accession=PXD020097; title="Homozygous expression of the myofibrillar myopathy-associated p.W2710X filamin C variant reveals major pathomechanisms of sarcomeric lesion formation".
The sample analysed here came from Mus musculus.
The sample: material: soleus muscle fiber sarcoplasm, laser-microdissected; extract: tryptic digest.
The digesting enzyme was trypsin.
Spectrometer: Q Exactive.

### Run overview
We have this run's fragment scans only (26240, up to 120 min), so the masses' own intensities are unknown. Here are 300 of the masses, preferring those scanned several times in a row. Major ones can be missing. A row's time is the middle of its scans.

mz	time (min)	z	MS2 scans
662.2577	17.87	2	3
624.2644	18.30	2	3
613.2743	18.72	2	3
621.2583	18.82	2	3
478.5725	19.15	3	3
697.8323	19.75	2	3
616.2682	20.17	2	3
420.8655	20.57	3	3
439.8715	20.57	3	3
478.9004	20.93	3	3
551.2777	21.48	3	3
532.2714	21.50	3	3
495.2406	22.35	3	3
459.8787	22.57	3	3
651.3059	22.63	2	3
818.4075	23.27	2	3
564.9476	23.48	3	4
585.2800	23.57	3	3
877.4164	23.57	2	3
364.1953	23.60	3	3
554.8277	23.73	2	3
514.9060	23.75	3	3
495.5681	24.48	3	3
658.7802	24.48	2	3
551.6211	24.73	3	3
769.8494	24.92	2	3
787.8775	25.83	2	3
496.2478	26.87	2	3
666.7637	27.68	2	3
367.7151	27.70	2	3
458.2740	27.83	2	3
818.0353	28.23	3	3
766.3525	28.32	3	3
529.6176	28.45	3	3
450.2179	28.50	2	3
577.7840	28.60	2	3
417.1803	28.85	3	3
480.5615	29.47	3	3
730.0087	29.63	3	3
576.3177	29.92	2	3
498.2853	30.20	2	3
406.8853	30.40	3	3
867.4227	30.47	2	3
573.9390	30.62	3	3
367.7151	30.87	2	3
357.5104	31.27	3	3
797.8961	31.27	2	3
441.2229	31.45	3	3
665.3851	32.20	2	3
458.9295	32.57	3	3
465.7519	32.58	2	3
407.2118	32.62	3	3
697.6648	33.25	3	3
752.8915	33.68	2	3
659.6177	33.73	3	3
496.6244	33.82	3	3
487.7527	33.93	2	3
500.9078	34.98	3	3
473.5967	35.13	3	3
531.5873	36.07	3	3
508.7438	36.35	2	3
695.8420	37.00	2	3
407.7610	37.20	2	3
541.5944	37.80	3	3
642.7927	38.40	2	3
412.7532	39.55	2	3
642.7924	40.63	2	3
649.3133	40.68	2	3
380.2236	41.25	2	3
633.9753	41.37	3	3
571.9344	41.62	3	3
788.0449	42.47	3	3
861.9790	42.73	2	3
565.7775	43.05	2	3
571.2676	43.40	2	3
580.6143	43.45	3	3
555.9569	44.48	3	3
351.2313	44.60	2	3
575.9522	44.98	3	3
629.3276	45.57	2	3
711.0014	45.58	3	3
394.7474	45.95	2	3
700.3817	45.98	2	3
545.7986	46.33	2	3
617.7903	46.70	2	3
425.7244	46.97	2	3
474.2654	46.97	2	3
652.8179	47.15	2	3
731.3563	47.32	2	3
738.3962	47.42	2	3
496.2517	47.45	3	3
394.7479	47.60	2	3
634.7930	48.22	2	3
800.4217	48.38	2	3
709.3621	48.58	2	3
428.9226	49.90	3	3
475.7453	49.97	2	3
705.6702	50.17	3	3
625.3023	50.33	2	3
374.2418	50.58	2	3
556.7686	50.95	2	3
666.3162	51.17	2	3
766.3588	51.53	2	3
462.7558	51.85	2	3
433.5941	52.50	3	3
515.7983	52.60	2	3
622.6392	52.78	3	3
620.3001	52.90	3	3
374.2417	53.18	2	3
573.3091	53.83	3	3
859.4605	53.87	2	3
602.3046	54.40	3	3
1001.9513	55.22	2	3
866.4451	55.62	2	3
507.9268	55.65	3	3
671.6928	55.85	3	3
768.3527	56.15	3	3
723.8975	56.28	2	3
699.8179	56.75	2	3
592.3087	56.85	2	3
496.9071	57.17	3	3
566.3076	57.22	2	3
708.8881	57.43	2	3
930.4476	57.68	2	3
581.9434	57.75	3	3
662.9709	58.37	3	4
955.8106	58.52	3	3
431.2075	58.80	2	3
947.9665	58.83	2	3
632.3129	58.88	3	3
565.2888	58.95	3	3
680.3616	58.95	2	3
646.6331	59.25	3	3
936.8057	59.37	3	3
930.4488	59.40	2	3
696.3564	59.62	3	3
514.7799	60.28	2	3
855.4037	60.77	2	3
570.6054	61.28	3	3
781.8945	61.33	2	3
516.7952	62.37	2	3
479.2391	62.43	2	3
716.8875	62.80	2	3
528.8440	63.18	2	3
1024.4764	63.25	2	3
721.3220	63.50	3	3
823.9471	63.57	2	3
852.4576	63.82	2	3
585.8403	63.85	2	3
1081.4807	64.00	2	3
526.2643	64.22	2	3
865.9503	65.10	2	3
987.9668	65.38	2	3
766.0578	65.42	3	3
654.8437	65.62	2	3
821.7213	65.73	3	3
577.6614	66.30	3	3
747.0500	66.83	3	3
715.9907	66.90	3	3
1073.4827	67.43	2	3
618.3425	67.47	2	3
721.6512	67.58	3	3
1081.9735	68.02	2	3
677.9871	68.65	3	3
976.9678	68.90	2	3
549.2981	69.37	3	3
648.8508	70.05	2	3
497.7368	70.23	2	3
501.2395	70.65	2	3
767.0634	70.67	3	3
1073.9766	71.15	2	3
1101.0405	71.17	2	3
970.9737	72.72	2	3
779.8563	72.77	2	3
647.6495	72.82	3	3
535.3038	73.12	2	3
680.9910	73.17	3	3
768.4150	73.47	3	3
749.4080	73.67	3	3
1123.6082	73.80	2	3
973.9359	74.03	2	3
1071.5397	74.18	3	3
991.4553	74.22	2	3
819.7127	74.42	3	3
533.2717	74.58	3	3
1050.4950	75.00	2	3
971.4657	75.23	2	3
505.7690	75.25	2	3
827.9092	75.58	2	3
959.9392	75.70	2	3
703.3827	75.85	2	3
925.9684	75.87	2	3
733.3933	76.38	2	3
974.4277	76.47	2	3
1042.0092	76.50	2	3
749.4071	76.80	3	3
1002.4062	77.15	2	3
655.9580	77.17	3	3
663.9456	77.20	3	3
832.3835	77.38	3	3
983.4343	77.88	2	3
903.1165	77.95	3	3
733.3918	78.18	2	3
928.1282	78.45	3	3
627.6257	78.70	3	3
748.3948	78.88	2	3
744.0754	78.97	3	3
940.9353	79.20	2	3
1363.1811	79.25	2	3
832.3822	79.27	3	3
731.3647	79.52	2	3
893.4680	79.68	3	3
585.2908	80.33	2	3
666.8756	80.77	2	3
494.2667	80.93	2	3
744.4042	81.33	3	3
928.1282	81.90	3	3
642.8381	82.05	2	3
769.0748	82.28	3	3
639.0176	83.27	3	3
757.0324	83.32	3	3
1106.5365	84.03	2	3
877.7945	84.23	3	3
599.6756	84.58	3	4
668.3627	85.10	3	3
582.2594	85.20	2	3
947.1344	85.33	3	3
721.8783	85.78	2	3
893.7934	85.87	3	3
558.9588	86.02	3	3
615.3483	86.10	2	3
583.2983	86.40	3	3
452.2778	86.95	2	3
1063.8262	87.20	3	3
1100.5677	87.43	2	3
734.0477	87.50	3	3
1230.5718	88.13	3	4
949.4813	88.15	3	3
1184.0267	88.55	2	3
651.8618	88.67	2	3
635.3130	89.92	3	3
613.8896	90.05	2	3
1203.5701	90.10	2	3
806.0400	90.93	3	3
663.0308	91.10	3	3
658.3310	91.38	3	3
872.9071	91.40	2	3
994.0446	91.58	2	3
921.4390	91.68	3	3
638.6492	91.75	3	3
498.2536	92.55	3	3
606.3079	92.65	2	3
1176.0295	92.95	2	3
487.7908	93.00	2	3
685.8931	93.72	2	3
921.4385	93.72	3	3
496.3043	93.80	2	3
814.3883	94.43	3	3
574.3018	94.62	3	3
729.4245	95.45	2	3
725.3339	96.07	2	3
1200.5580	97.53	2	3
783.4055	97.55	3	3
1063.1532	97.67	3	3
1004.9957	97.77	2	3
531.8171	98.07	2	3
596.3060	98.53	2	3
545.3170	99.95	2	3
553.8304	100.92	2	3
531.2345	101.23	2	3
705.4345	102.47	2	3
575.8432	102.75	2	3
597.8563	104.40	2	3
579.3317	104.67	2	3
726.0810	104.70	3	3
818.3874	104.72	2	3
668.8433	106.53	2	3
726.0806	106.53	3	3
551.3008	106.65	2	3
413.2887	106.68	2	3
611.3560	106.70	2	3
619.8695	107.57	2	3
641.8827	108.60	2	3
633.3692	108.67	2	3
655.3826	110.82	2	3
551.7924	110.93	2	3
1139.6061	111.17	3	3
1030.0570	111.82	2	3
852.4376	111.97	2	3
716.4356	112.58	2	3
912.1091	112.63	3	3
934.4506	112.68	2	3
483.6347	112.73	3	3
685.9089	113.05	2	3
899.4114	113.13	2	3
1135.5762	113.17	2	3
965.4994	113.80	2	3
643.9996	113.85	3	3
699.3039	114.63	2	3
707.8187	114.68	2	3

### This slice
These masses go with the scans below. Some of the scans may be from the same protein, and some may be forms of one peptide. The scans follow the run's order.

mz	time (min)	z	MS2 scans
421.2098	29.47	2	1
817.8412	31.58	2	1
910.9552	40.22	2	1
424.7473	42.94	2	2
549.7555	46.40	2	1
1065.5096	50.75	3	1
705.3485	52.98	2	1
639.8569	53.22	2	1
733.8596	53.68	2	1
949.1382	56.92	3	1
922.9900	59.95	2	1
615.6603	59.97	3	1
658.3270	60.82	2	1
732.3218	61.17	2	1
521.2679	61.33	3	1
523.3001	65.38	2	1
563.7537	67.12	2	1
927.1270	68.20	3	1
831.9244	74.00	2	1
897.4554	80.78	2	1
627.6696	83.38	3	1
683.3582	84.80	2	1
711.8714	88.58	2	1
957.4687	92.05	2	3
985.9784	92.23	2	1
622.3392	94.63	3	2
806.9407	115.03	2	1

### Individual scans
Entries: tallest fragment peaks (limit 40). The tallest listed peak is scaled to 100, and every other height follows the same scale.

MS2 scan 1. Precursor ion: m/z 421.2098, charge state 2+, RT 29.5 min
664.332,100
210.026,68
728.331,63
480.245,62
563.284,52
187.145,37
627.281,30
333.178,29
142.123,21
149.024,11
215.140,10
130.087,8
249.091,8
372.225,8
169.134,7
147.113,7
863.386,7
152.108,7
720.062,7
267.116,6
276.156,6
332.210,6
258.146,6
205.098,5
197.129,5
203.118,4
Match: LTGFM(ox)EK (80%); or something else (20%)
Protein: StAR-related lipid transfer protein 8 (Stard8, Q8K031), if the peptide is right
Identified fragments:
664.332,100 <y(6)-CH4SO>
210.026,68 <none>
728.331,63 <y(6)>
480.245,62 <none>
563.284,52 <y(5)-CH4SO>
187.145,37 <a(2)>
627.281,30 <y(5)>
333.178,29 <none>
142.123,21 <none>
149.024,11 <none>
215.140,10 <b(2)>
130.087,8 <y(1)-NH3>
249.091,8 <none>
372.225,8 <none>
169.134,7 <none>
147.113,7 <y(1)>
863.386,7 <none>
152.108,7 <none>
720.062,7 <none>
267.116,6 <none>
276.156,6 <y(2)>
332.210,6 <none>
258.146,6 <y(2)-H2O>
205.098,5 <none>
197.129,5 <b(2)-H2O>
203.118,4 <none>

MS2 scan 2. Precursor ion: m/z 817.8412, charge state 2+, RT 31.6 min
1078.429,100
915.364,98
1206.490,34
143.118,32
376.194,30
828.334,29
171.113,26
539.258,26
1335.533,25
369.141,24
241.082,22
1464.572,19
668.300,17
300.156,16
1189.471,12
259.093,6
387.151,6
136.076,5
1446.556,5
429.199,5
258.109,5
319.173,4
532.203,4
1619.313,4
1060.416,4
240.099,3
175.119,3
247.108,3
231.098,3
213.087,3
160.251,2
Match: AVEEQYSC(cam)EYGSGR (99%)
Protein: Solute carrier family 25 member 3 (Slc25a3, G5E902)
Identified fragments:
1078.429,100 <y(9)>
915.364,98 <y(8)>
1206.490,34 <y(10)>
143.118,32 <a(2)>
376.194,30 <y(4)>
828.334,29 <y(7)>
171.113,26 <b(2)>
539.258,26 <y(5)>
1335.533,25 <y(11)>
369.141,24 <internal EEQ-H2O>
241.082,22 <internal EE-H2O>
1464.572,19 <y(12)>
668.300,17 <y(6)>
300.156,16 <b(3)>
1189.471,12 <y(10)-NH3>
259.093,6 <internal EE>
387.151,6 <internal EEQ>
136.076,5 <imm(Y)>
1446.556,5 <y(12)-H2O>
429.199,5 <b(4)>
258.109,5 <internal EQ>
319.173,4 <y(3)>
532.203,4 <none>
1619.313,4 <none>
1060.416,4 <y(9)-H2O>
240.099,3 <internal EQ-H2O>
175.119,3 <y(1)>
247.108,3 <none>
231.098,3 <internal EE-CO>
213.087,3 <none>
160.251,2 <none>

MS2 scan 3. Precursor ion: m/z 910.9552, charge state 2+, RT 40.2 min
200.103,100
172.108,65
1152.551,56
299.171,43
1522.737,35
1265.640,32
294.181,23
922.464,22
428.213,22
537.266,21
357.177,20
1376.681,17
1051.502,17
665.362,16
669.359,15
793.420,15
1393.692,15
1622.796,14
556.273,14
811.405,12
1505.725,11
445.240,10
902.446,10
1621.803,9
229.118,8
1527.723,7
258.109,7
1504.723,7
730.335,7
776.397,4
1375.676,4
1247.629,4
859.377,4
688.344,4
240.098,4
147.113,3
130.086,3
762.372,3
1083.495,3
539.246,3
Match: (cam)-AAVEQLTEEQKNEFK (75%); or something else (25%)
Protein: Troponin C, slow skeletal and cardiac muscles (Tnnc1, P19123), if the peptide is right
Identified fragments:
200.103,100 <b(2)>
172.108,65 <a(2)>
1152.551,56 <y(9)>
299.171,43 <b(3)>
1522.737,35 <y(12)>
1265.640,32 <y(10)>
294.181,23 <y(2)>
922.464,22 <y(7)>
428.213,22 <b(4)>
537.266,21 <y(4)>
357.177,20 <internal VEQ>
1376.681,17 <y(11)-NH3>
1051.502,17 <y(8)>
665.362,16 <y(5)>
669.359,15 <b(6)>
793.420,15 <y(6)>
1393.692,15 <y(11)>
1622.796,14 <y(13) isotope>
556.273,14 <b(5)>
811.405,12 <y(13)++>
1505.725,11 <y(12)-NH3>
445.240,10 <none>
902.446,10 <precursor-NH3++>
1621.803,9 <y(13)>
229.118,8 <internal VE>
1527.723,7 <b(13)>
258.109,7 <internal EQ>
1504.723,7 <y(12)-H2O>
730.335,7 <none>
776.397,4 <y(6)-NH3>
1375.676,4 <y(11)-H2O>
1247.629,4 <y(10)-H2O>
859.377,4 <none>
688.344,4 <y(11)-H2O++>
240.098,4 <internal EQ-H2O>
147.113,3 <y(1)>
130.086,3 <y(1)-NH3>
762.372,3 <none>
1083.495,3 <none>
539.246,3 <b(5)-NH3>

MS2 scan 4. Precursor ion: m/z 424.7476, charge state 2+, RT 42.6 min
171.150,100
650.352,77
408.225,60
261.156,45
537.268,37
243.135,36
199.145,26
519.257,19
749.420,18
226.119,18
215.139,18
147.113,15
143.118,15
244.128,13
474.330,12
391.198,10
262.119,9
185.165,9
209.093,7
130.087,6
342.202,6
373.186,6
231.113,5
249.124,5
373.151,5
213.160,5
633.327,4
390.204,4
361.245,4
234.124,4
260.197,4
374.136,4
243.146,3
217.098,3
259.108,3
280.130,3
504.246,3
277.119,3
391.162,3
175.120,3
Match: VVIEFNK (99%)
Protein: Myosin light chain 6B (Myl6b, Q8CI43)
Identified fragments:
171.150,100 <a(2)>
650.352,77 <y(5)>
408.225,60 <y(3)>
261.156,45 <y(2)>
537.268,37 <y(4)>
243.135,36 <internal IE>
199.145,26 <b(2)>
519.257,19 <y(4)-H2O>
749.420,18 <y(6)>
226.119,18 <none>
215.139,18 <internal IE-CO>
147.113,15 <y(1)>
143.118,15 <none>
244.128,13 <y(2)-NH3>
474.330,12 <none>
391.198,10 <y(3)-NH3>
262.119,9 <internal FN>
185.165,9 <internal VI-CO>
209.093,7 <none>
130.087,6 <y(1)-NH3>
342.202,6 <internal VIE>
373.186,6 <none>
231.113,5 <none>
249.124,5 <internal EF-CO>
373.151,5 <internal EFN-H2O>
213.160,5 <internal VI>
633.327,4 <y(5)-NH3>
390.204,4 <internal IEF>
361.245,4 <none>
234.124,4 <internal FN-CO>
260.197,4 <none>
374.136,4 <none>
243.146,3 <y(2)-H2O>
217.098,3 <none>
259.108,3 <internal EF-H2O>
280.130,3 <none>
504.246,3 <internal IEFN>
277.119,3 <internal EF>
391.162,3 <internal EFN>
175.120,3 <none>

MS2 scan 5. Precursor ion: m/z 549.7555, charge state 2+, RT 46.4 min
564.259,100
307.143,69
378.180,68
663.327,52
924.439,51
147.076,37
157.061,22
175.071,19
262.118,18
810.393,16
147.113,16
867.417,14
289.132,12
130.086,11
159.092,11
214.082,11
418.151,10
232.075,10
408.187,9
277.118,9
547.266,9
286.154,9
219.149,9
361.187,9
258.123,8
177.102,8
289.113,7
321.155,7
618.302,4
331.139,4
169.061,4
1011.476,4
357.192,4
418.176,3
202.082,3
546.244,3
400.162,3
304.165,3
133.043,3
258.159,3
Match: SSGGFVWAC(cam)K (99%)
Protein: Isocitrate dehydrogenase [NADP], mitochondrial (Idh2, P54071)
Identified fragments:
564.259,100 <y(4)>
307.143,69 <y(2)>
378.180,68 <y(3)>
663.327,52 <y(5)>
924.439,51 <y(8)>
147.076,37 <a(2)>
157.061,22 <b(2)-H2O>
175.071,19 <b(2)>
262.118,18 <internal GGF>
810.393,16 <y(6)>
147.113,16 <y(1)>
867.417,14 <y(7)>
289.132,12 <y(2)-H2O>
130.086,11 <y(1)-NH3>
159.092,11 <imm(W)>
214.082,11 <b(3)-H2O>
418.151,10 <internal WAC(cam)>
232.075,10 <internal AC(cam)>
408.187,9 <none>
277.118,9 <none>
547.266,9 <none>
286.154,9 <internal VW>
219.149,9 <none>
361.187,9 <internal GGFV>
258.123,8 <internal WA>
177.102,8 <none>
289.113,7 <b(4)>
321.155,7 <none>
618.302,4 <none>
331.139,4 <none>
169.061,4 <none>
1011.476,4 <y(9)>
357.192,4 <internal VWA>
418.176,3 <b(5)-H2O>
202.082,3 <internal SGG>
546.244,3 <none>
400.162,3 <none>
304.165,3 <internal GFV>
133.043,3 <imm(C(cam))>
258.159,3 <internal VW-CO>

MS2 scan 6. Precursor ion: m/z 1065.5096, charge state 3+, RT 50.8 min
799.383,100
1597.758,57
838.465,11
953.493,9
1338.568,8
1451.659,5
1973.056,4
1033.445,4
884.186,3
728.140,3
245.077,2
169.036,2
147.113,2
Match: unassigned

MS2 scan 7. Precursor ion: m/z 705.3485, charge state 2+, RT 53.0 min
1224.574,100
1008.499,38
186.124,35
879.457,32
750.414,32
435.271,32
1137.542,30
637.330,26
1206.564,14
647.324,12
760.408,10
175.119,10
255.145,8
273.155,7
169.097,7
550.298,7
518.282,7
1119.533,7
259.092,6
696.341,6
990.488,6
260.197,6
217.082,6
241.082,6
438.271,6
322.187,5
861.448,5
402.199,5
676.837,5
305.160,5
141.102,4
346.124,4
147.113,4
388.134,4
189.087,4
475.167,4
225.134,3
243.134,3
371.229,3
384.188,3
Match: GKSEEELSDLFR (99%)
Protein: Troponin C, slow skeletal and cardiac muscles (Tnnc1, P19123)
Identified fragments:
1224.574,100 <y(10)>
1008.499,38 <y(8)>
186.124,35 <b(2)>
879.457,32 <y(7)>
750.414,32 <y(6)>
435.271,32 <y(3)>
1137.542,30 <y(9)>
637.330,26 <y(5)>
1206.564,14 <y(10)-H2O>
647.324,12 <none>
760.408,10 <none>
175.119,10 <y(1)>
255.145,8 <b(3)-H2O>
273.155,7 <b(3)>
169.097,7 <b(2)-NH3>
550.298,7 <y(4)>
518.282,7 <none>
1119.533,7 <y(9)-H2O>
259.092,6 <internal EE>
696.341,6 <precursor-H2O++>
990.488,6 <y(8)-H2O>
260.197,6 <none>
217.082,6 <internal SE>
241.082,6 <internal EE-H2O>
438.271,6 <none>
322.187,5 <y(2)>
861.448,5 <y(7)-H2O>
402.199,5 <b(4)>
676.837,5 <y(11)++>
305.160,5 <y(2)-NH3>
141.102,4 <none>
346.124,4 <internal SEE>
147.113,4 <none>
388.134,4 <internal EEE>
189.087,4 <internal SE-CO>
475.167,4 <internal SEEE>
225.134,3 <none>
243.134,3 <internal EL>
371.229,3 <none>
384.188,3 <b(4)-H2O>

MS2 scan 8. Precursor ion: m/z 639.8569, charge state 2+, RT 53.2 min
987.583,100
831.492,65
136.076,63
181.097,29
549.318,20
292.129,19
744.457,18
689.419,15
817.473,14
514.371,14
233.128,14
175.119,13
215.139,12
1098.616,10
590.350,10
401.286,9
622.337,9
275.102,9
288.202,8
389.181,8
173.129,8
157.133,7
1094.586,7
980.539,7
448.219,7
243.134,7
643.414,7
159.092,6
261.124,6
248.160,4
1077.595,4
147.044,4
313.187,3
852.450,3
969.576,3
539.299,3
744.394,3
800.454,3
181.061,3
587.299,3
Match: YQK(fo)STELLIR (90%)
Protein: Histone H3.3 (H3-3a, P84244) (or a close relative)
Identified fragments:
987.583,100 <y(8)>
831.492,65 <y(7)>
136.076,63 <imm(Y)>
181.097,29 <none>
549.318,20 <y(9)-H2O++>
292.129,19 <b(2)>
744.457,18 <y(6)>
689.419,15 <none>
817.473,14 <none>
514.371,14 <y(4)>
233.128,14 <none>
175.119,13 <y(1)>
215.139,12 <internal EL-CO>
1098.616,10 <y(9)-NH3>
590.350,10 <none>
401.286,9 <y(3)>
622.337,9 <none>
275.102,9 <b(2)-NH3>
288.202,8 <y(2)>
389.181,8 <none>
173.129,8 <none>
157.133,7 <none>
1094.586,7 <none>
980.539,7 <none>
448.219,7 <b(3)>
243.134,7 <internal EL>
643.414,7 <y(5)>
159.092,6 <none>
261.124,6 <none>
248.160,4 <none>
1077.595,4 <none>
147.044,4 <none>
313.187,3 <none>
852.450,3 <none>
969.576,3 <y(8)-H2O>
539.299,3 <none>
744.394,3 <none>
800.454,3 <none>
181.061,3 <none>
587.299,3 <none>

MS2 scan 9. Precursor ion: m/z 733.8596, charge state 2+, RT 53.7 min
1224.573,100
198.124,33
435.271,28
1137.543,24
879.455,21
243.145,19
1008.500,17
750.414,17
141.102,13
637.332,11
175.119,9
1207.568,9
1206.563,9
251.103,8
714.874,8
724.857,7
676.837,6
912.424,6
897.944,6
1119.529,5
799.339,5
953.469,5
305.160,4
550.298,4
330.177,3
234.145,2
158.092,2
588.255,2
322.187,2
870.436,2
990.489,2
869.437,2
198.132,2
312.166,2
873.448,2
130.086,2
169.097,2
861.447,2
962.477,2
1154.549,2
Against scan 7, this peptide measures about 57.02 Da heavier. Shared peaks include scan 7's y(4), y(5), y(6), y(7), y(8), y(9), y(10) and y(11)++. Moved by the same mass: scan 7's b(2) to 243.145, b(3) to 330.177.
Match: (cam)-GKSEEELSDLFR (90%)
Protein: Troponin C, slow skeletal and cardiac muscles (Tnnc1, P19123)
Identified fragments:
1224.573,100 <y(10)>
198.124,33 <none>
435.271,28 <y(3)>
1137.543,24 <y(9)>
879.455,21 <y(7)>
243.145,19 <b(2)>
1008.500,17 <y(8)>
750.414,17 <y(6)>
141.102,13 <none>
637.332,11 <y(5)>
175.119,9 <y(1)>
1207.568,9 <y(10)-H2O isotope>
1206.563,9 <y(10)-H2O>
251.103,8 <none>
714.874,8 <none>
724.857,7 <precursor-H2O++>
676.837,6 <y(11)++>
912.424,6 <none>
897.944,6 <none>
1119.529,5 <y(9)-H2O>
799.339,5 <none>
953.469,5 <none>
305.160,4 <y(2)-NH3>
550.298,4 <y(4)>
330.177,3 <b(3)>
234.145,2 <none>
158.092,2 <y(1)-NH3>
588.255,2 <none>
322.187,2 <y(2)>
870.436,2 <none>
990.489,2 <y(8)-H2O>
869.437,2 <none>
198.132,2 <none>
312.166,2 <b(3)-H2O>
873.448,2 <none>
130.086,2 <none>
169.097,2 <none>
861.447,2 <y(7)-H2O>
962.477,2 <none>
1154.549,2 <none>

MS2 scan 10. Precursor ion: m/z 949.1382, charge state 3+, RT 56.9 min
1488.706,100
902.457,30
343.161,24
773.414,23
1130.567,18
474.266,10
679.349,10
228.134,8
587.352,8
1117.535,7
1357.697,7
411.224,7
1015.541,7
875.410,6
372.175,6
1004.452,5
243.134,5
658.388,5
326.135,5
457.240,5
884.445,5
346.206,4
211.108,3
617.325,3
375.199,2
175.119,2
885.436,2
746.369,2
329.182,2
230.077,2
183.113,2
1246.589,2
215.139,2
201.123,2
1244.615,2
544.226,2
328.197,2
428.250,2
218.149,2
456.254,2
Match: no confident match

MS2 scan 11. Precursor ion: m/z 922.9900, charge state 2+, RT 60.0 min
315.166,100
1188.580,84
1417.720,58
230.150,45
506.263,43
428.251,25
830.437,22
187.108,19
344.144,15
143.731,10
Match: SVQITKPLEDVEVMEK (90%)
Protein: non-specific serine/threonine protein kinase (Obscn, J9JIB2)
Identified fragments:
315.166,100 <b(3)>
1188.580,84 <y(10)>
1417.720,58 <y(12)>
230.150,45 <internal TK>
506.263,43 <y(4)>
428.251,25 <b(4)>
830.437,22 <none>
187.108,19 <b(2)>
344.144,15 <internal EDV>
143.731,10 <none>

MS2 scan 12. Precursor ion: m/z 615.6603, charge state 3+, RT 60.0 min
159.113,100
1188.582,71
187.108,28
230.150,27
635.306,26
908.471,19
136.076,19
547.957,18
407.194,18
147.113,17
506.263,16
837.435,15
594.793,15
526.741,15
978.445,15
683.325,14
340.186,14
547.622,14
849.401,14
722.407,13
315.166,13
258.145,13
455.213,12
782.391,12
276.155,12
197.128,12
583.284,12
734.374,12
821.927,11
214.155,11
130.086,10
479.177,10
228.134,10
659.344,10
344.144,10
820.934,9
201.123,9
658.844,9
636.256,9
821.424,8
Same neutral mass as scan 11, in a different charge state and at about the same time. The peaks in common include scan 11's b(2), b(3), y(4) and y(10).
Match: SVQITKPLEDVEVMEK (99%)
Protein: non-specific serine/threonine protein kinase (Obscn, J9JIB2)
Identified fragments:
159.113,100 <a(2)>
1188.582,71 <y(10)>
187.108,28 <b(2)>
230.150,27 <internal TK>
635.306,26 <y(5)>
908.471,19 <none>
136.076,19 <none>
547.957,18 <none>
407.194,18 <y(3)>
147.113,17 <y(1)>
506.263,16 <y(4)>
837.435,15 <none>
594.793,15 <y(10)++>
526.741,15 <none>
978.445,15 <y(8)>
683.325,14 <internal PLEDVE>
340.186,14 <internal PLE>
547.622,14 <none>
849.401,14 <y(7)>
722.407,13 <none>
315.166,13 <b(3)>
258.145,13 <y(2)-H2O>
455.213,12 <internal PLED>
782.391,12 <none>
276.155,12 <y(2)>
197.128,12 <none>
583.284,12 <none>
734.374,12 <y(6)>
821.927,11 <y(14)-NH3++ isotope>
214.155,11 <none>
130.086,10 <y(1)-NH3>
479.177,10 <none>
228.134,10 <internal VQ>
659.344,10 <y(11)++ isotope>
344.144,10 <internal EDV>
820.934,9 <y(14)-H2O++>
201.123,9 <none>
658.844,9 <y(11)++>
636.256,9 <none>
821.424,8 <y(14)-NH3++>

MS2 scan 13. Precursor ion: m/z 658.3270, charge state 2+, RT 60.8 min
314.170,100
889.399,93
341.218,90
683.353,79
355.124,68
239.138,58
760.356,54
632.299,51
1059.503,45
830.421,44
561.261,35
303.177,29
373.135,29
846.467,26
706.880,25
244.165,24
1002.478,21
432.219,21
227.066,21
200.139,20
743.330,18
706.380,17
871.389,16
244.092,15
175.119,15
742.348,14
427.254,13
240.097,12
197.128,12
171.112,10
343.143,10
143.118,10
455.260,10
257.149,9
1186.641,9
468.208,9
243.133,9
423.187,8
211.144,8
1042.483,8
Match: (ac)-TLGLEQAEEQR (99%)
Protein: Kelch-like protein 40 (Klhl40, Q9D783)
Identified fragments:
314.170,100 <b(3)>
889.399,93 <y(7)>
341.218,90 <none>
683.353,79 <none>
355.124,68 <none>
239.138,58 <b(2)-H2O>
760.356,54 <y(6)>
632.299,51 <y(5)>
1059.503,45 <y(9)>
830.421,44 <none>
561.261,35 <y(4)>
303.177,29 <y(2)>
373.135,29 <none>
846.467,26 <none>
706.880,25 <none>
244.165,24 <none>
1002.478,21 <y(8)>
432.219,21 <y(3)>
227.066,21 <none>
200.139,20 <none>
743.330,18 <y(6)-NH3>
706.380,17 <none>
871.389,16 <y(7)-H2O>
244.092,15 <none>
175.119,15 <y(1)>
742.348,14 <y(6)-H2O>
427.254,13 <b(4)>
240.097,12 <none>
197.128,12 <none>
171.112,10 <internal LG>
343.143,10 <none>
143.118,10 <internal LG-CO>
455.260,10 <none>
257.149,9 <b(2)>
1186.641,9 <none>
468.208,9 <none>
243.133,9 <internal LE>
423.187,8 <none>
211.144,8 <none>
1042.483,8 <y(9)-NH3>
Likely co-fragmented peptide: EDQIFPMNPPK, charge 2, m/z 658.32; its peaks: 244.165 y(2); 341.218 y(3); 373.135 b(3); 455.260 y(4); 683.353 y(6); 830.421 y(7)

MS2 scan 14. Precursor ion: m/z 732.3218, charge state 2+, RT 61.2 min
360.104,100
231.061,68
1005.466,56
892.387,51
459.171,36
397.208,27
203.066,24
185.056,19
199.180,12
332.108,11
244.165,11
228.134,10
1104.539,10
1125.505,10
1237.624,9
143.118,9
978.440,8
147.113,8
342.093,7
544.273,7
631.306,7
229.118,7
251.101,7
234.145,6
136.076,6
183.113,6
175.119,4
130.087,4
Match: DDEVIC(cam)TSFYSK (99%)
Protein: Laminin subunit alpha-2 (Lama2, Q60675)
Identified fragments:
360.104,100 <b(3)>
231.061,68 <b(2)>
1005.466,56 <y(8)>
892.387,51 <y(7)>
459.171,36 <b(4)>
397.208,27 <y(3)>
203.066,24 <a(2)>
185.056,19 <none>
199.180,12 <none>
332.108,11 <a(3)>
244.165,11 <none>
228.134,10 <none>
1104.539,10 <y(9)>
1125.505,10 <none>
1237.624,9 <none>
143.118,9 <none>
978.440,8 <none>
147.113,8 <y(1)>
342.093,7 <b(3)-H2O>
544.273,7 <y(4)>
631.306,7 <y(5)>
229.118,7 <internal EV>
251.101,7 <internal YS>
234.145,6 <y(2)>
136.076,6 <imm(Y)>
183.113,6 <none>
175.119,4 <none>
130.087,4 <y(1)-NH3>

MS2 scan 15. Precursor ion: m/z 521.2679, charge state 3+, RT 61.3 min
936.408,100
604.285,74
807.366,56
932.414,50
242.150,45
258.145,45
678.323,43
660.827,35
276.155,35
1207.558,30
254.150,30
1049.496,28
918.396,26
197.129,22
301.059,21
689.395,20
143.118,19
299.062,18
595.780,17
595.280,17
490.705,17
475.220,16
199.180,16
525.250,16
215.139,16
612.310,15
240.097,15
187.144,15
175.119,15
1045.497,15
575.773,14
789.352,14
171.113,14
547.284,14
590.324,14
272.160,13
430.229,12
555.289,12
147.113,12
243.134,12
Match: AGLLGTLEEMRDEK (99%)
Protein: Myosin-4 (Myh4, Q5SX39)
Identified fragments:
936.408,100 <y(7)>
604.285,74 <y(10)++>
807.366,56 <y(6)>
932.414,50 <none>
242.150,45 <b(3)>
258.145,45 <y(2)-H2O>
678.323,43 <y(5)>
660.827,35 <y(11)++>
276.155,35 <y(2)>
1207.558,30 <y(10)>
254.150,30 <internal LGT-H2O>
1049.496,28 <y(8)>
918.396,26 <y(7)-H2O>
197.129,22 <internal TL-H2O>
301.059,21 <none>
689.395,20 <none>
143.118,19 <internal GL-CO>
299.062,18 <none>
595.780,17 <y(10)-H2O++ isotope>
595.280,17 <y(10)-H2O++>
490.705,17 <none>
475.220,16 <none>
199.180,16 <none>
525.250,16 <y(8)++>
215.139,16 <internal TL>
612.310,15 <none>
240.097,15 <none>
187.144,15 <internal TL-CO>
175.119,15 <none>
1045.497,15 <none>
575.773,14 <y(9)++>
789.352,14 <y(6)-H2O>
171.113,14 <internal GL>
547.284,14 <y(4)>
590.324,14 <none>
272.160,13 <internal LGT>
430.229,12 <none>
555.289,12 <none>
147.113,12 <y(1)>
243.134,12 <internal LE>

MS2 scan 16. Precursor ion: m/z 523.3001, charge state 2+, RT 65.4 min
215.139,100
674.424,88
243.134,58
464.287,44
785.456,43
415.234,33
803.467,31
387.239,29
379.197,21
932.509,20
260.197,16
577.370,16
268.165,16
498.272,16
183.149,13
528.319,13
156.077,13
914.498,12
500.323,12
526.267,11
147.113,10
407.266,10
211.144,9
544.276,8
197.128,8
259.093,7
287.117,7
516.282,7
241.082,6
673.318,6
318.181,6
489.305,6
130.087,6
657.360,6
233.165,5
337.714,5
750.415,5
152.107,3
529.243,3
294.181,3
Match: LEEPLGFIK (99%)
Protein: Synaptophysin-like protein 2 (Sypl2, O89104)
Identified fragments:
215.139,100 <a(2)>
674.424,88 <y(6)>
243.134,58 <b(2)>
464.287,44 <y(4)>
785.456,43 <y(7)-H2O>
415.234,33 <internal PLGF>
803.467,31 <y(7)>
387.239,29 <none>
379.197,21 <none>
932.509,20 <y(8)>
260.197,16 <y(2)>
577.370,16 <y(5)>
268.165,16 <internal PLG>
498.272,16 <none>
183.149,13 <internal PL-CO>
528.319,13 <internal PLGFI>
156.077,13 <none>
914.498,12 <y(8)-H2O>
500.323,12 <none>
526.267,11 <none>
147.113,10 <y(1)>
407.266,10 <y(3)>
211.144,9 <internal PL>
544.276,8 <none>
197.128,8 <none>
259.093,7 <internal EE>
287.117,7 <none>
516.282,7 <none>
241.082,6 <internal EE-H2O>
673.318,6 <none>
318.181,6 <internal LGF>
489.305,6 <none>
130.087,6 <y(1)-NH3>
657.360,6 <none>
233.165,5 <none>
337.714,5 <y(6)++>
750.415,5 <none>
152.107,3 <none>
529.243,3 <none>
294.181,3 <none>

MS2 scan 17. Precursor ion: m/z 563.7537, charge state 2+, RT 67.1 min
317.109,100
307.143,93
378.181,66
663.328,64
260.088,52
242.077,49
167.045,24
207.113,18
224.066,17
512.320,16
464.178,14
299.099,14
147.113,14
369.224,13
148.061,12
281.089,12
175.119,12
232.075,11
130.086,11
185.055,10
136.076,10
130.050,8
Compared with scan 5, the neutral mass is about 28.00 Da heavier. The peaks in common include that scan's y(1), y(2), y(3) and y(5). Moved by the same mass: that scan's b(4) to 317.109.
Match: (fo)-SSGGFVWAC(cam)K (90%)
Protein: Isocitrate dehydrogenase [NADP], mitochondrial (Idh2, P54071)
Identified fragments:
317.109,100 <b(4)>
307.143,93 <y(2)>
378.181,66 <y(3)>
663.328,64 <y(5)>
260.088,52 <b(3)>
242.077,49 <b(3)-H2O>
167.045,24 <none>
207.113,18 <none>
224.066,17 <none>
512.320,16 <none>
464.178,14 <b(5)>
299.099,14 <b(4)-H2O>
147.113,14 <y(1)>
369.224,13 <none>
148.061,12 <none>
281.089,12 <none>
175.119,12 <none>
232.075,11 <internal AC(cam)>
130.086,11 <y(1)-NH3>
185.055,10 <b(2)-H2O>
136.076,10 <none>
130.050,8 <none>

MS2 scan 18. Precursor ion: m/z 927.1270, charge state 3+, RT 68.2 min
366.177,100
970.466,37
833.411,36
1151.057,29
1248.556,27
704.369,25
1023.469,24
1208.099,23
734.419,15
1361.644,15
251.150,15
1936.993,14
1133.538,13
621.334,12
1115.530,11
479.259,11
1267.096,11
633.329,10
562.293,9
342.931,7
Match: VEHIAALAQELNELDYHEAASVNSR (99%)
Protein: Alpha-actinin-3 (Actn3, O88990)
Identified fragments:
366.177,100 <b(3)>
970.466,37 <y(9)>
833.411,36 <y(8)>
1151.057,29 <y(21)++>
1248.556,27 <y(11)>
704.369,25 <y(7)>
1023.469,24 <y(18)++>
1208.099,23 <none>
734.419,15 <b(7)>
1361.644,15 <y(12)>
251.150,15 <internal HI>
1936.993,14 <none>
1133.538,13 <y(10)>
621.334,12 <b(6)>
1115.530,11 <y(20)++>
479.259,11 <b(4)>
1267.096,11 <none>
633.329,10 <y(6)>
562.293,9 <y(5)>
342.931,7 <none>

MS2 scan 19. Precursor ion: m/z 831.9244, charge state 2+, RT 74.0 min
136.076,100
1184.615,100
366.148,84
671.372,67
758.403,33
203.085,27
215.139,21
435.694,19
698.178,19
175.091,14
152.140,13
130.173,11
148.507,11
Match: AMYLPDTLSPADQLK (90%)
Protein: Mitochondrial proton/calcium exchanger protein (Letm1, Q9Z2I0)
Identified fragments:
136.076,100 <imm(Y)>
1184.615,100 <y(11)>
366.148,84 <b(3)>
671.372,67 <y(6)>
758.403,33 <y(7)>
203.085,27 <b(2)>
215.139,21 <internal TL>
435.694,19 <none>
698.178,19 <none>
175.091,14 <a(2)>
152.140,13 <none>
130.173,11 <none>
148.507,11 <none>

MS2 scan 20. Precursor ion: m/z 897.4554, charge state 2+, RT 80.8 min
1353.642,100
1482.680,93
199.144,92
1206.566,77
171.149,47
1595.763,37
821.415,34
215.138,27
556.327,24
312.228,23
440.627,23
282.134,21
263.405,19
Match: VVIEFNK(fo)DQLEEFR (40%); or something else (60%)
Protein: Myosin light chain 6B (Myl6b, Q8CI43), if the peptide is right
Identified fragments:
1353.642,100 <y(10)>
1482.680,93 <y(11)>
199.144,92 <b(2)>
1206.566,77 <y(9)>
171.149,47 <a(2)>
1595.763,37 <y(12)>
821.415,34 <y(6)>
215.138,27 <none>
556.327,24 <none>
312.228,23 <b(3)>
440.627,23 <none>
282.134,21 <none>
263.405,19 <none>

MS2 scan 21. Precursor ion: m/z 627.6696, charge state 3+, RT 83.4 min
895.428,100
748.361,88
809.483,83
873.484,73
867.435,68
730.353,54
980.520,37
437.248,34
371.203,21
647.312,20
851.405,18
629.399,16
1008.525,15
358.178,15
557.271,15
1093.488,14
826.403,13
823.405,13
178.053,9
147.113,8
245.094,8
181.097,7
Match: RVDFETFLPM(ox)LQAVAK (90%)
Protein: Myosin light chain 6B (Myl6b, Q8CI43)
Identified fragments:
895.428,100 <b(7)>
748.361,88 <b(6)>
809.483,83 <y(8)-CH4SO>
873.484,73 <y(8)>
867.435,68 <a(7)>
730.353,54 <b(6)-H2O>
980.520,37 <a(8)>
437.248,34 <y(8)++>
371.203,21 <b(3)>
647.312,20 <b(5)>
851.405,18 <none>
629.399,16 <y(6)>
1008.525,15 <b(8)>
358.178,15 <internal LPM(ox)>
557.271,15 <internal PM(ox)LQA>
1093.488,14 <none>
826.403,13 <none>
823.405,13 <none>
178.053,9 <none>
147.113,8 <y(1)>
245.094,8 <internal PM(ox)>
181.097,7 <none>

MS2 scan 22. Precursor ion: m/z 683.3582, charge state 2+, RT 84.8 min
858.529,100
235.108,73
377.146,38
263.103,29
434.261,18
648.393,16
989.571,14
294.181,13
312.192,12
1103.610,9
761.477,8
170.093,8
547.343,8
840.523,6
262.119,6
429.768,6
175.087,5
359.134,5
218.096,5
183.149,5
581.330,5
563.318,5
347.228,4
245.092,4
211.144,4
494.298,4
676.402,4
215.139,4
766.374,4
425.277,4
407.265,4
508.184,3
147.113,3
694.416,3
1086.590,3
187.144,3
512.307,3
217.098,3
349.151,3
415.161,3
Match: DFNMPLTISSLK (99%)
Protein: Isoform 2 of PDZ and LIM domain protein 5 (Pdlim5, Q8CI51-2) (or a close relative)
Identified fragments:
858.529,100 <y(8)>
235.108,73 <a(2)>
377.146,38 <b(3)>
263.103,29 <b(2)>
434.261,18 <y(4)>
648.393,16 <y(6)>
989.571,14 <y(9)>
294.181,13 <internal PLT-H2O>
312.192,12 <internal PLT>
1103.610,9 <y(10)>
761.477,8 <y(7)>
170.093,8 <none>
547.343,8 <y(5)>
840.523,6 <y(8)-H2O>
262.119,6 <internal FN>
429.768,6 <y(8)++>
175.087,5 <none>
359.134,5 <b(3)-H2O>
218.096,5 <none>
183.149,5 <internal PL-CO>
581.330,5 <none>
563.318,5 <none>
347.228,4 <y(3)>
245.092,4 <b(2)-H2O>
211.144,4 <internal PL>
494.298,4 <none>
676.402,4 <none>
215.139,4 <internal LT>
766.374,4 <none>
425.277,4 <internal PLTI>
407.265,4 <none>
508.184,3 <b(4)>
147.113,3 <y(1)>
694.416,3 <none>
1086.590,3 <y(10)-NH3>
187.144,3 <internal LT-CO>
512.307,3 <internal PLTIS>
217.098,3 <none>
349.151,3 <a(3)>
415.161,3 <none>

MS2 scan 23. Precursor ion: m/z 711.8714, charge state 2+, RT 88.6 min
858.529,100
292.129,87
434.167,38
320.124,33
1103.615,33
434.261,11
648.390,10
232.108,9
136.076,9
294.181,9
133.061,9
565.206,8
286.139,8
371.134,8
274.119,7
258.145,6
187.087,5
Match: (cam)-DFNMPLTISSLK (35%); or something else (65%)
Protein: Isoform 2 of PDZ and LIM domain protein 5 (Pdlim5, Q8CI51-2) (or a close relative), if the peptide is right
Identified fragments:
858.529,100 <y(8)>
292.129,87 <a(2)>
434.167,38 <b(3)>
320.124,33 <b(2)>
1103.615,33 <y(10)>
434.261,11 <y(4)>
648.390,10 <y(6)>
232.108,9 <none>
136.076,9 <none>
294.181,9 <none>
133.061,9 <none>
565.206,8 <b(4)>
286.139,8 <none>
371.134,8 <none>
274.119,7 <none>
258.145,6 <none>
187.087,5 <none>

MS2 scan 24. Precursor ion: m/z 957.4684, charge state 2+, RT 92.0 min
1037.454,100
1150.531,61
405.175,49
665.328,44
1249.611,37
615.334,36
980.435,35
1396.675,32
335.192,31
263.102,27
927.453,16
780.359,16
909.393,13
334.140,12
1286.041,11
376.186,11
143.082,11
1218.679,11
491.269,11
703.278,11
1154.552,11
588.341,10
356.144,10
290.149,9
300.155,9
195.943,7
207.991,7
Match: AAFDIFVLGAEDGC(cam)ISTK (99%)
Protein: Troponin C, slow skeletal and cardiac muscles (Tnnc1, P19123)
Identified fragments:
1037.454,100 <y(10)>
1150.531,61 <y(11)>
405.175,49 <b(4)>
665.328,44 <b(6)>
1249.611,37 <b(12)>
615.334,36 <none>
980.435,35 <y(9)>
1396.675,32 <y(13)>
335.192,31 <y(3)>
263.102,27 <internal FD>
927.453,16 <none>
780.359,16 <y(7)>
909.393,13 <y(8)>
334.140,12 <internal AFD>
1286.041,11 <none>
376.186,11 <internal FDI>
143.082,11 <b(2)>
1218.679,11 <none>
491.269,11 <none>
703.278,11 <none>
1154.552,11 <none>
588.341,10 <none>
356.144,10 <none>
290.149,9 <b(3)>
300.155,9 <none>
195.943,7 <none>
207.991,7 <none>

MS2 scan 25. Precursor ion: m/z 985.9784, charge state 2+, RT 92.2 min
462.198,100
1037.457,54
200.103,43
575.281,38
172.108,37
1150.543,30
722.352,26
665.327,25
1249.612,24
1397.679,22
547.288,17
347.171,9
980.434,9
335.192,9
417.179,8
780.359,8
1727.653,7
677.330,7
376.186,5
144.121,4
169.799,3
Against scan 24, the neutral mass is about 57.02 Da heavier. The peaks in common include scan 24's y(3), y(7), y(9), y(10) and y(11). Shifted by that mass: that scan's b(2) to 200.103, b(3) to 347.171, b(4) to 462.198, b(6) to 722.352.
Match: (cam)-AAFDIFVLGAEDGC(cam)ISTK (75%); or something else (25%)
Protein: Troponin C, slow skeletal and cardiac muscles (Tnnc1, P19123), if the peptide is right
Identified fragments:
462.198,100 <b(4)>
1037.457,54 <y(10)>
200.103,43 <b(2)>
575.281,38 <b(5)>
172.108,37 <a(2)>
1150.543,30 <y(11)>
722.352,26 <b(6)>
665.327,25 <y(6)>
1249.612,24 <y(12)>
1397.679,22 <none>
547.288,17 <a(5)>
347.171,9 <b(3)>
980.434,9 <y(9)>
335.192,9 <y(3)>
417.179,8 <none>
780.359,8 <y(7)>
1727.653,7 <none>
677.330,7 <none>
376.186,5 <internal FDI>
144.121,4 <none>
169.799,3 <none>

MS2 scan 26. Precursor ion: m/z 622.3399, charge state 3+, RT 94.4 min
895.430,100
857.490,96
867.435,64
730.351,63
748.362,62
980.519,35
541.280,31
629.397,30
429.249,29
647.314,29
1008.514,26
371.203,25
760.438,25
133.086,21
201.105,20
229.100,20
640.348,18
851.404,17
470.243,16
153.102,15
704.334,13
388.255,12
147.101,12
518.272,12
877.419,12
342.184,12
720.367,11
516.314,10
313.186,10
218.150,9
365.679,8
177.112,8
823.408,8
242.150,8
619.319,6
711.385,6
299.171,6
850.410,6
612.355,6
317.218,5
Relative to scan 21, this peptide measures about 15.99 Da lighter. Recurring here: that scan's b(3), b(5), b(6), b(7), b(8) and y(6). Moved by the same mass, divided by the ion's charge: scan 21's y(8) to 857.490, y(8)++ to 429.249.
Match: RVDFETFLPMLQAVAK (99%)
Protein: Myosin light chain 6B (Myl6b, Q8CI43)
Identified fragments:
895.430,100 <b(7)>
857.490,96 <y(8)>
867.435,64 <a(7)>
730.351,63 <b(6)-H2O>
748.362,62 <b(6)>
980.519,35 <a(8)>
541.280,31 <internal PMLQA>
629.397,30 <y(6)>
429.249,29 <y(8)++>
647.314,29 <b(5)>
1008.514,26 <b(8)>
371.203,25 <b(3)>
760.438,25 <y(7)>
133.086,21 <none>
201.105,20 <internal PM-CO>
229.100,20 <internal PM>
640.348,18 <internal PMLQAV>
851.404,17 <none>
470.243,16 <internal PMLQ>
153.102,15 <none>
704.334,13 <none>
388.255,12 <y(4)>
147.101,12 <none>
518.272,12 <b(4)>
877.419,12 <b(7)-H2O>
342.184,12 <internal LPM>
720.367,11 <a(6)>
516.314,10 <y(5)>
313.186,10 <internal LQA>
218.150,9 <y(2)>
365.679,8 <b(6)-H2O++>
177.112,8 <none>
823.408,8 <none>
242.150,8 <internal LQ>
619.319,6 <a(5)>
711.385,6 <none>
299.171,6 <internal QAV>
850.410,6 <none>
612.355,6 <none>
317.218,5 <y(3)>

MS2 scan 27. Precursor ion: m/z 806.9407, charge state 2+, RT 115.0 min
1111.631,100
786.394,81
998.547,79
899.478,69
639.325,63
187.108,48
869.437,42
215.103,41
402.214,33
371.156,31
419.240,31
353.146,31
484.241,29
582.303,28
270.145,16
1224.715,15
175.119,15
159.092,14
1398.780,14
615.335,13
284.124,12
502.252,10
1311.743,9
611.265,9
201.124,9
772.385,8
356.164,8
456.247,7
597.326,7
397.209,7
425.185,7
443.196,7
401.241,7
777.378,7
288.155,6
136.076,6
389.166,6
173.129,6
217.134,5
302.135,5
Match: DVSSIIVLFGYPFR (99%)
Protein: Synaptophysin-like protein 2 (Sypl2, O89104)
Identified fragments:
1111.631,100 <y(9)>
786.394,81 <y(6)>
998.547,79 <y(8)>
899.478,69 <y(7)>
639.325,63 <y(5)>
187.108,48 <a(2)>
869.437,42 <none>
215.103,41 <b(2)>
402.214,33 <y(3)-NH3>
371.156,31 <b(4)-H2O>
419.240,31 <y(3)>
353.146,31 <none>
484.241,29 <b(5)-H2O>
582.303,28 <y(4)>
270.145,16 <internal SSI-H2O>
1224.715,15 <y(10)>
175.119,15 <y(1)>
159.092,14 <none>
1398.780,14 <y(12)>
615.335,13 <b(6)>
284.124,12 <b(3)-H2O>
502.252,10 <b(5)>
1311.743,9 <y(11)>
611.265,9 <none>
201.124,9 <internal SI>
772.385,8 <none>
356.164,8 <none>
456.247,7 <none>
597.326,7 <b(6)-H2O>
397.209,7 <none>
425.185,7 <none>
443.196,7 <none>
401.241,7 <internal SSII>
777.378,7 <none>
288.155,6 <internal SSI>
136.076,6 <imm(Y)>
389.166,6 <b(4)>
173.129,6 <internal SI-CO>
217.134,5 <none>
302.135,5 <b(3)>

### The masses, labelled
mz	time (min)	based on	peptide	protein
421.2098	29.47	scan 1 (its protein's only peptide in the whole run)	LTGFM(ox)EK (uncertain)	Stard8, if the peptide is right (rests on one peptide)
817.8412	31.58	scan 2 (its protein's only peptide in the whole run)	AVEEQYSC(cam)EYGSGR	Slc25a3 (rests on one peptide)
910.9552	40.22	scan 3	(cam)-AAVEQLTEEQKNEFK (uncertain)	Tnnc1, if the peptide is right
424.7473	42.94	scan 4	VVIEFNK	Myl6b
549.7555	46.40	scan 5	SSGGFVWAC(cam)K	Idh2
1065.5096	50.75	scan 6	unassigned	-
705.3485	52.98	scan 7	GKSEEELSDLFR	Tnnc1
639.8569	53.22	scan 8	YQK(fo)STELLIR	H3-3a (or a close relative)
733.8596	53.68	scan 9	(cam)-GKSEEELSDLFR	Tnnc1
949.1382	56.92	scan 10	unassigned	-
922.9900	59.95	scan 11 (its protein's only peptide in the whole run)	SVQITKPLEDVEVMEK	Obscn (rests on one peptide)
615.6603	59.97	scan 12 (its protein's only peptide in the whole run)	SVQITKPLEDVEVMEK	Obscn (rests on one peptide)
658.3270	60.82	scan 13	(ac)-TLGLEQAEEQR	Klhl40
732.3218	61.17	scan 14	DDEVIC(cam)TSFYSK	Lama2
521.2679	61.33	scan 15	AGLLGTLEEMRDEK	Myh4
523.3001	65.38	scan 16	LEEPLGFIK	Sypl2
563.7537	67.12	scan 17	(fo)-SSGGFVWAC(cam)K	Idh2
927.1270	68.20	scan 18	VEHIAALAQELNELDYHEAASVNSR	Actn3
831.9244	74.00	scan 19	AMYLPDTLSPADQLK	Letm1
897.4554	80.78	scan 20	VVIEFNK(fo)DQLEEFR (only a guess)	Myl6b, if the peptide is right
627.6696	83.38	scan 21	RVDFETFLPM(ox)LQAVAK	Myl6b
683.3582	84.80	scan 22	DFNMPLTISSLK	Pdlim5 (or a close relative)
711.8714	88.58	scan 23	(cam)-DFNMPLTISSLK (only a guess)	Pdlim5 (or a close relative), if the peptide is right
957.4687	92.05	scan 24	AAFDIFVLGAEDGC(cam)ISTK	Tnnc1
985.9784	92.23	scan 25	(cam)-AAFDIFVLGAEDGC(cam)ISTK (uncertain)	Tnnc1, if the peptide is right
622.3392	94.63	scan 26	RVDFETFLPMLQAVAK	Myl6b
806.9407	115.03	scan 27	DVSSIIVLFGYPFR	Sypl2

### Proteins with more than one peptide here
- Scans 4, 21 and 26: 2 peptides of Myosin light chain 6B (Myl6b, Q8CI43). These scans cover residues 56-62 and 120-135 of its 207 residues. Scan 20 may belong here too.
- Scans 7, 9 and 24: 2 peptides of Troponin C, slow skeletal and cardiac muscles (Tnnc1, P19123). These scans cover residues 22-39 and 91-102 of its 161 residues. Scans 3 and 25 may belong here too.
- Scans 16 and 27: 2 peptides of Synaptophysin-like protein 2 (Sypl2, O89104). These scans cover residues 31-39 and 72-85 of its 264 residues.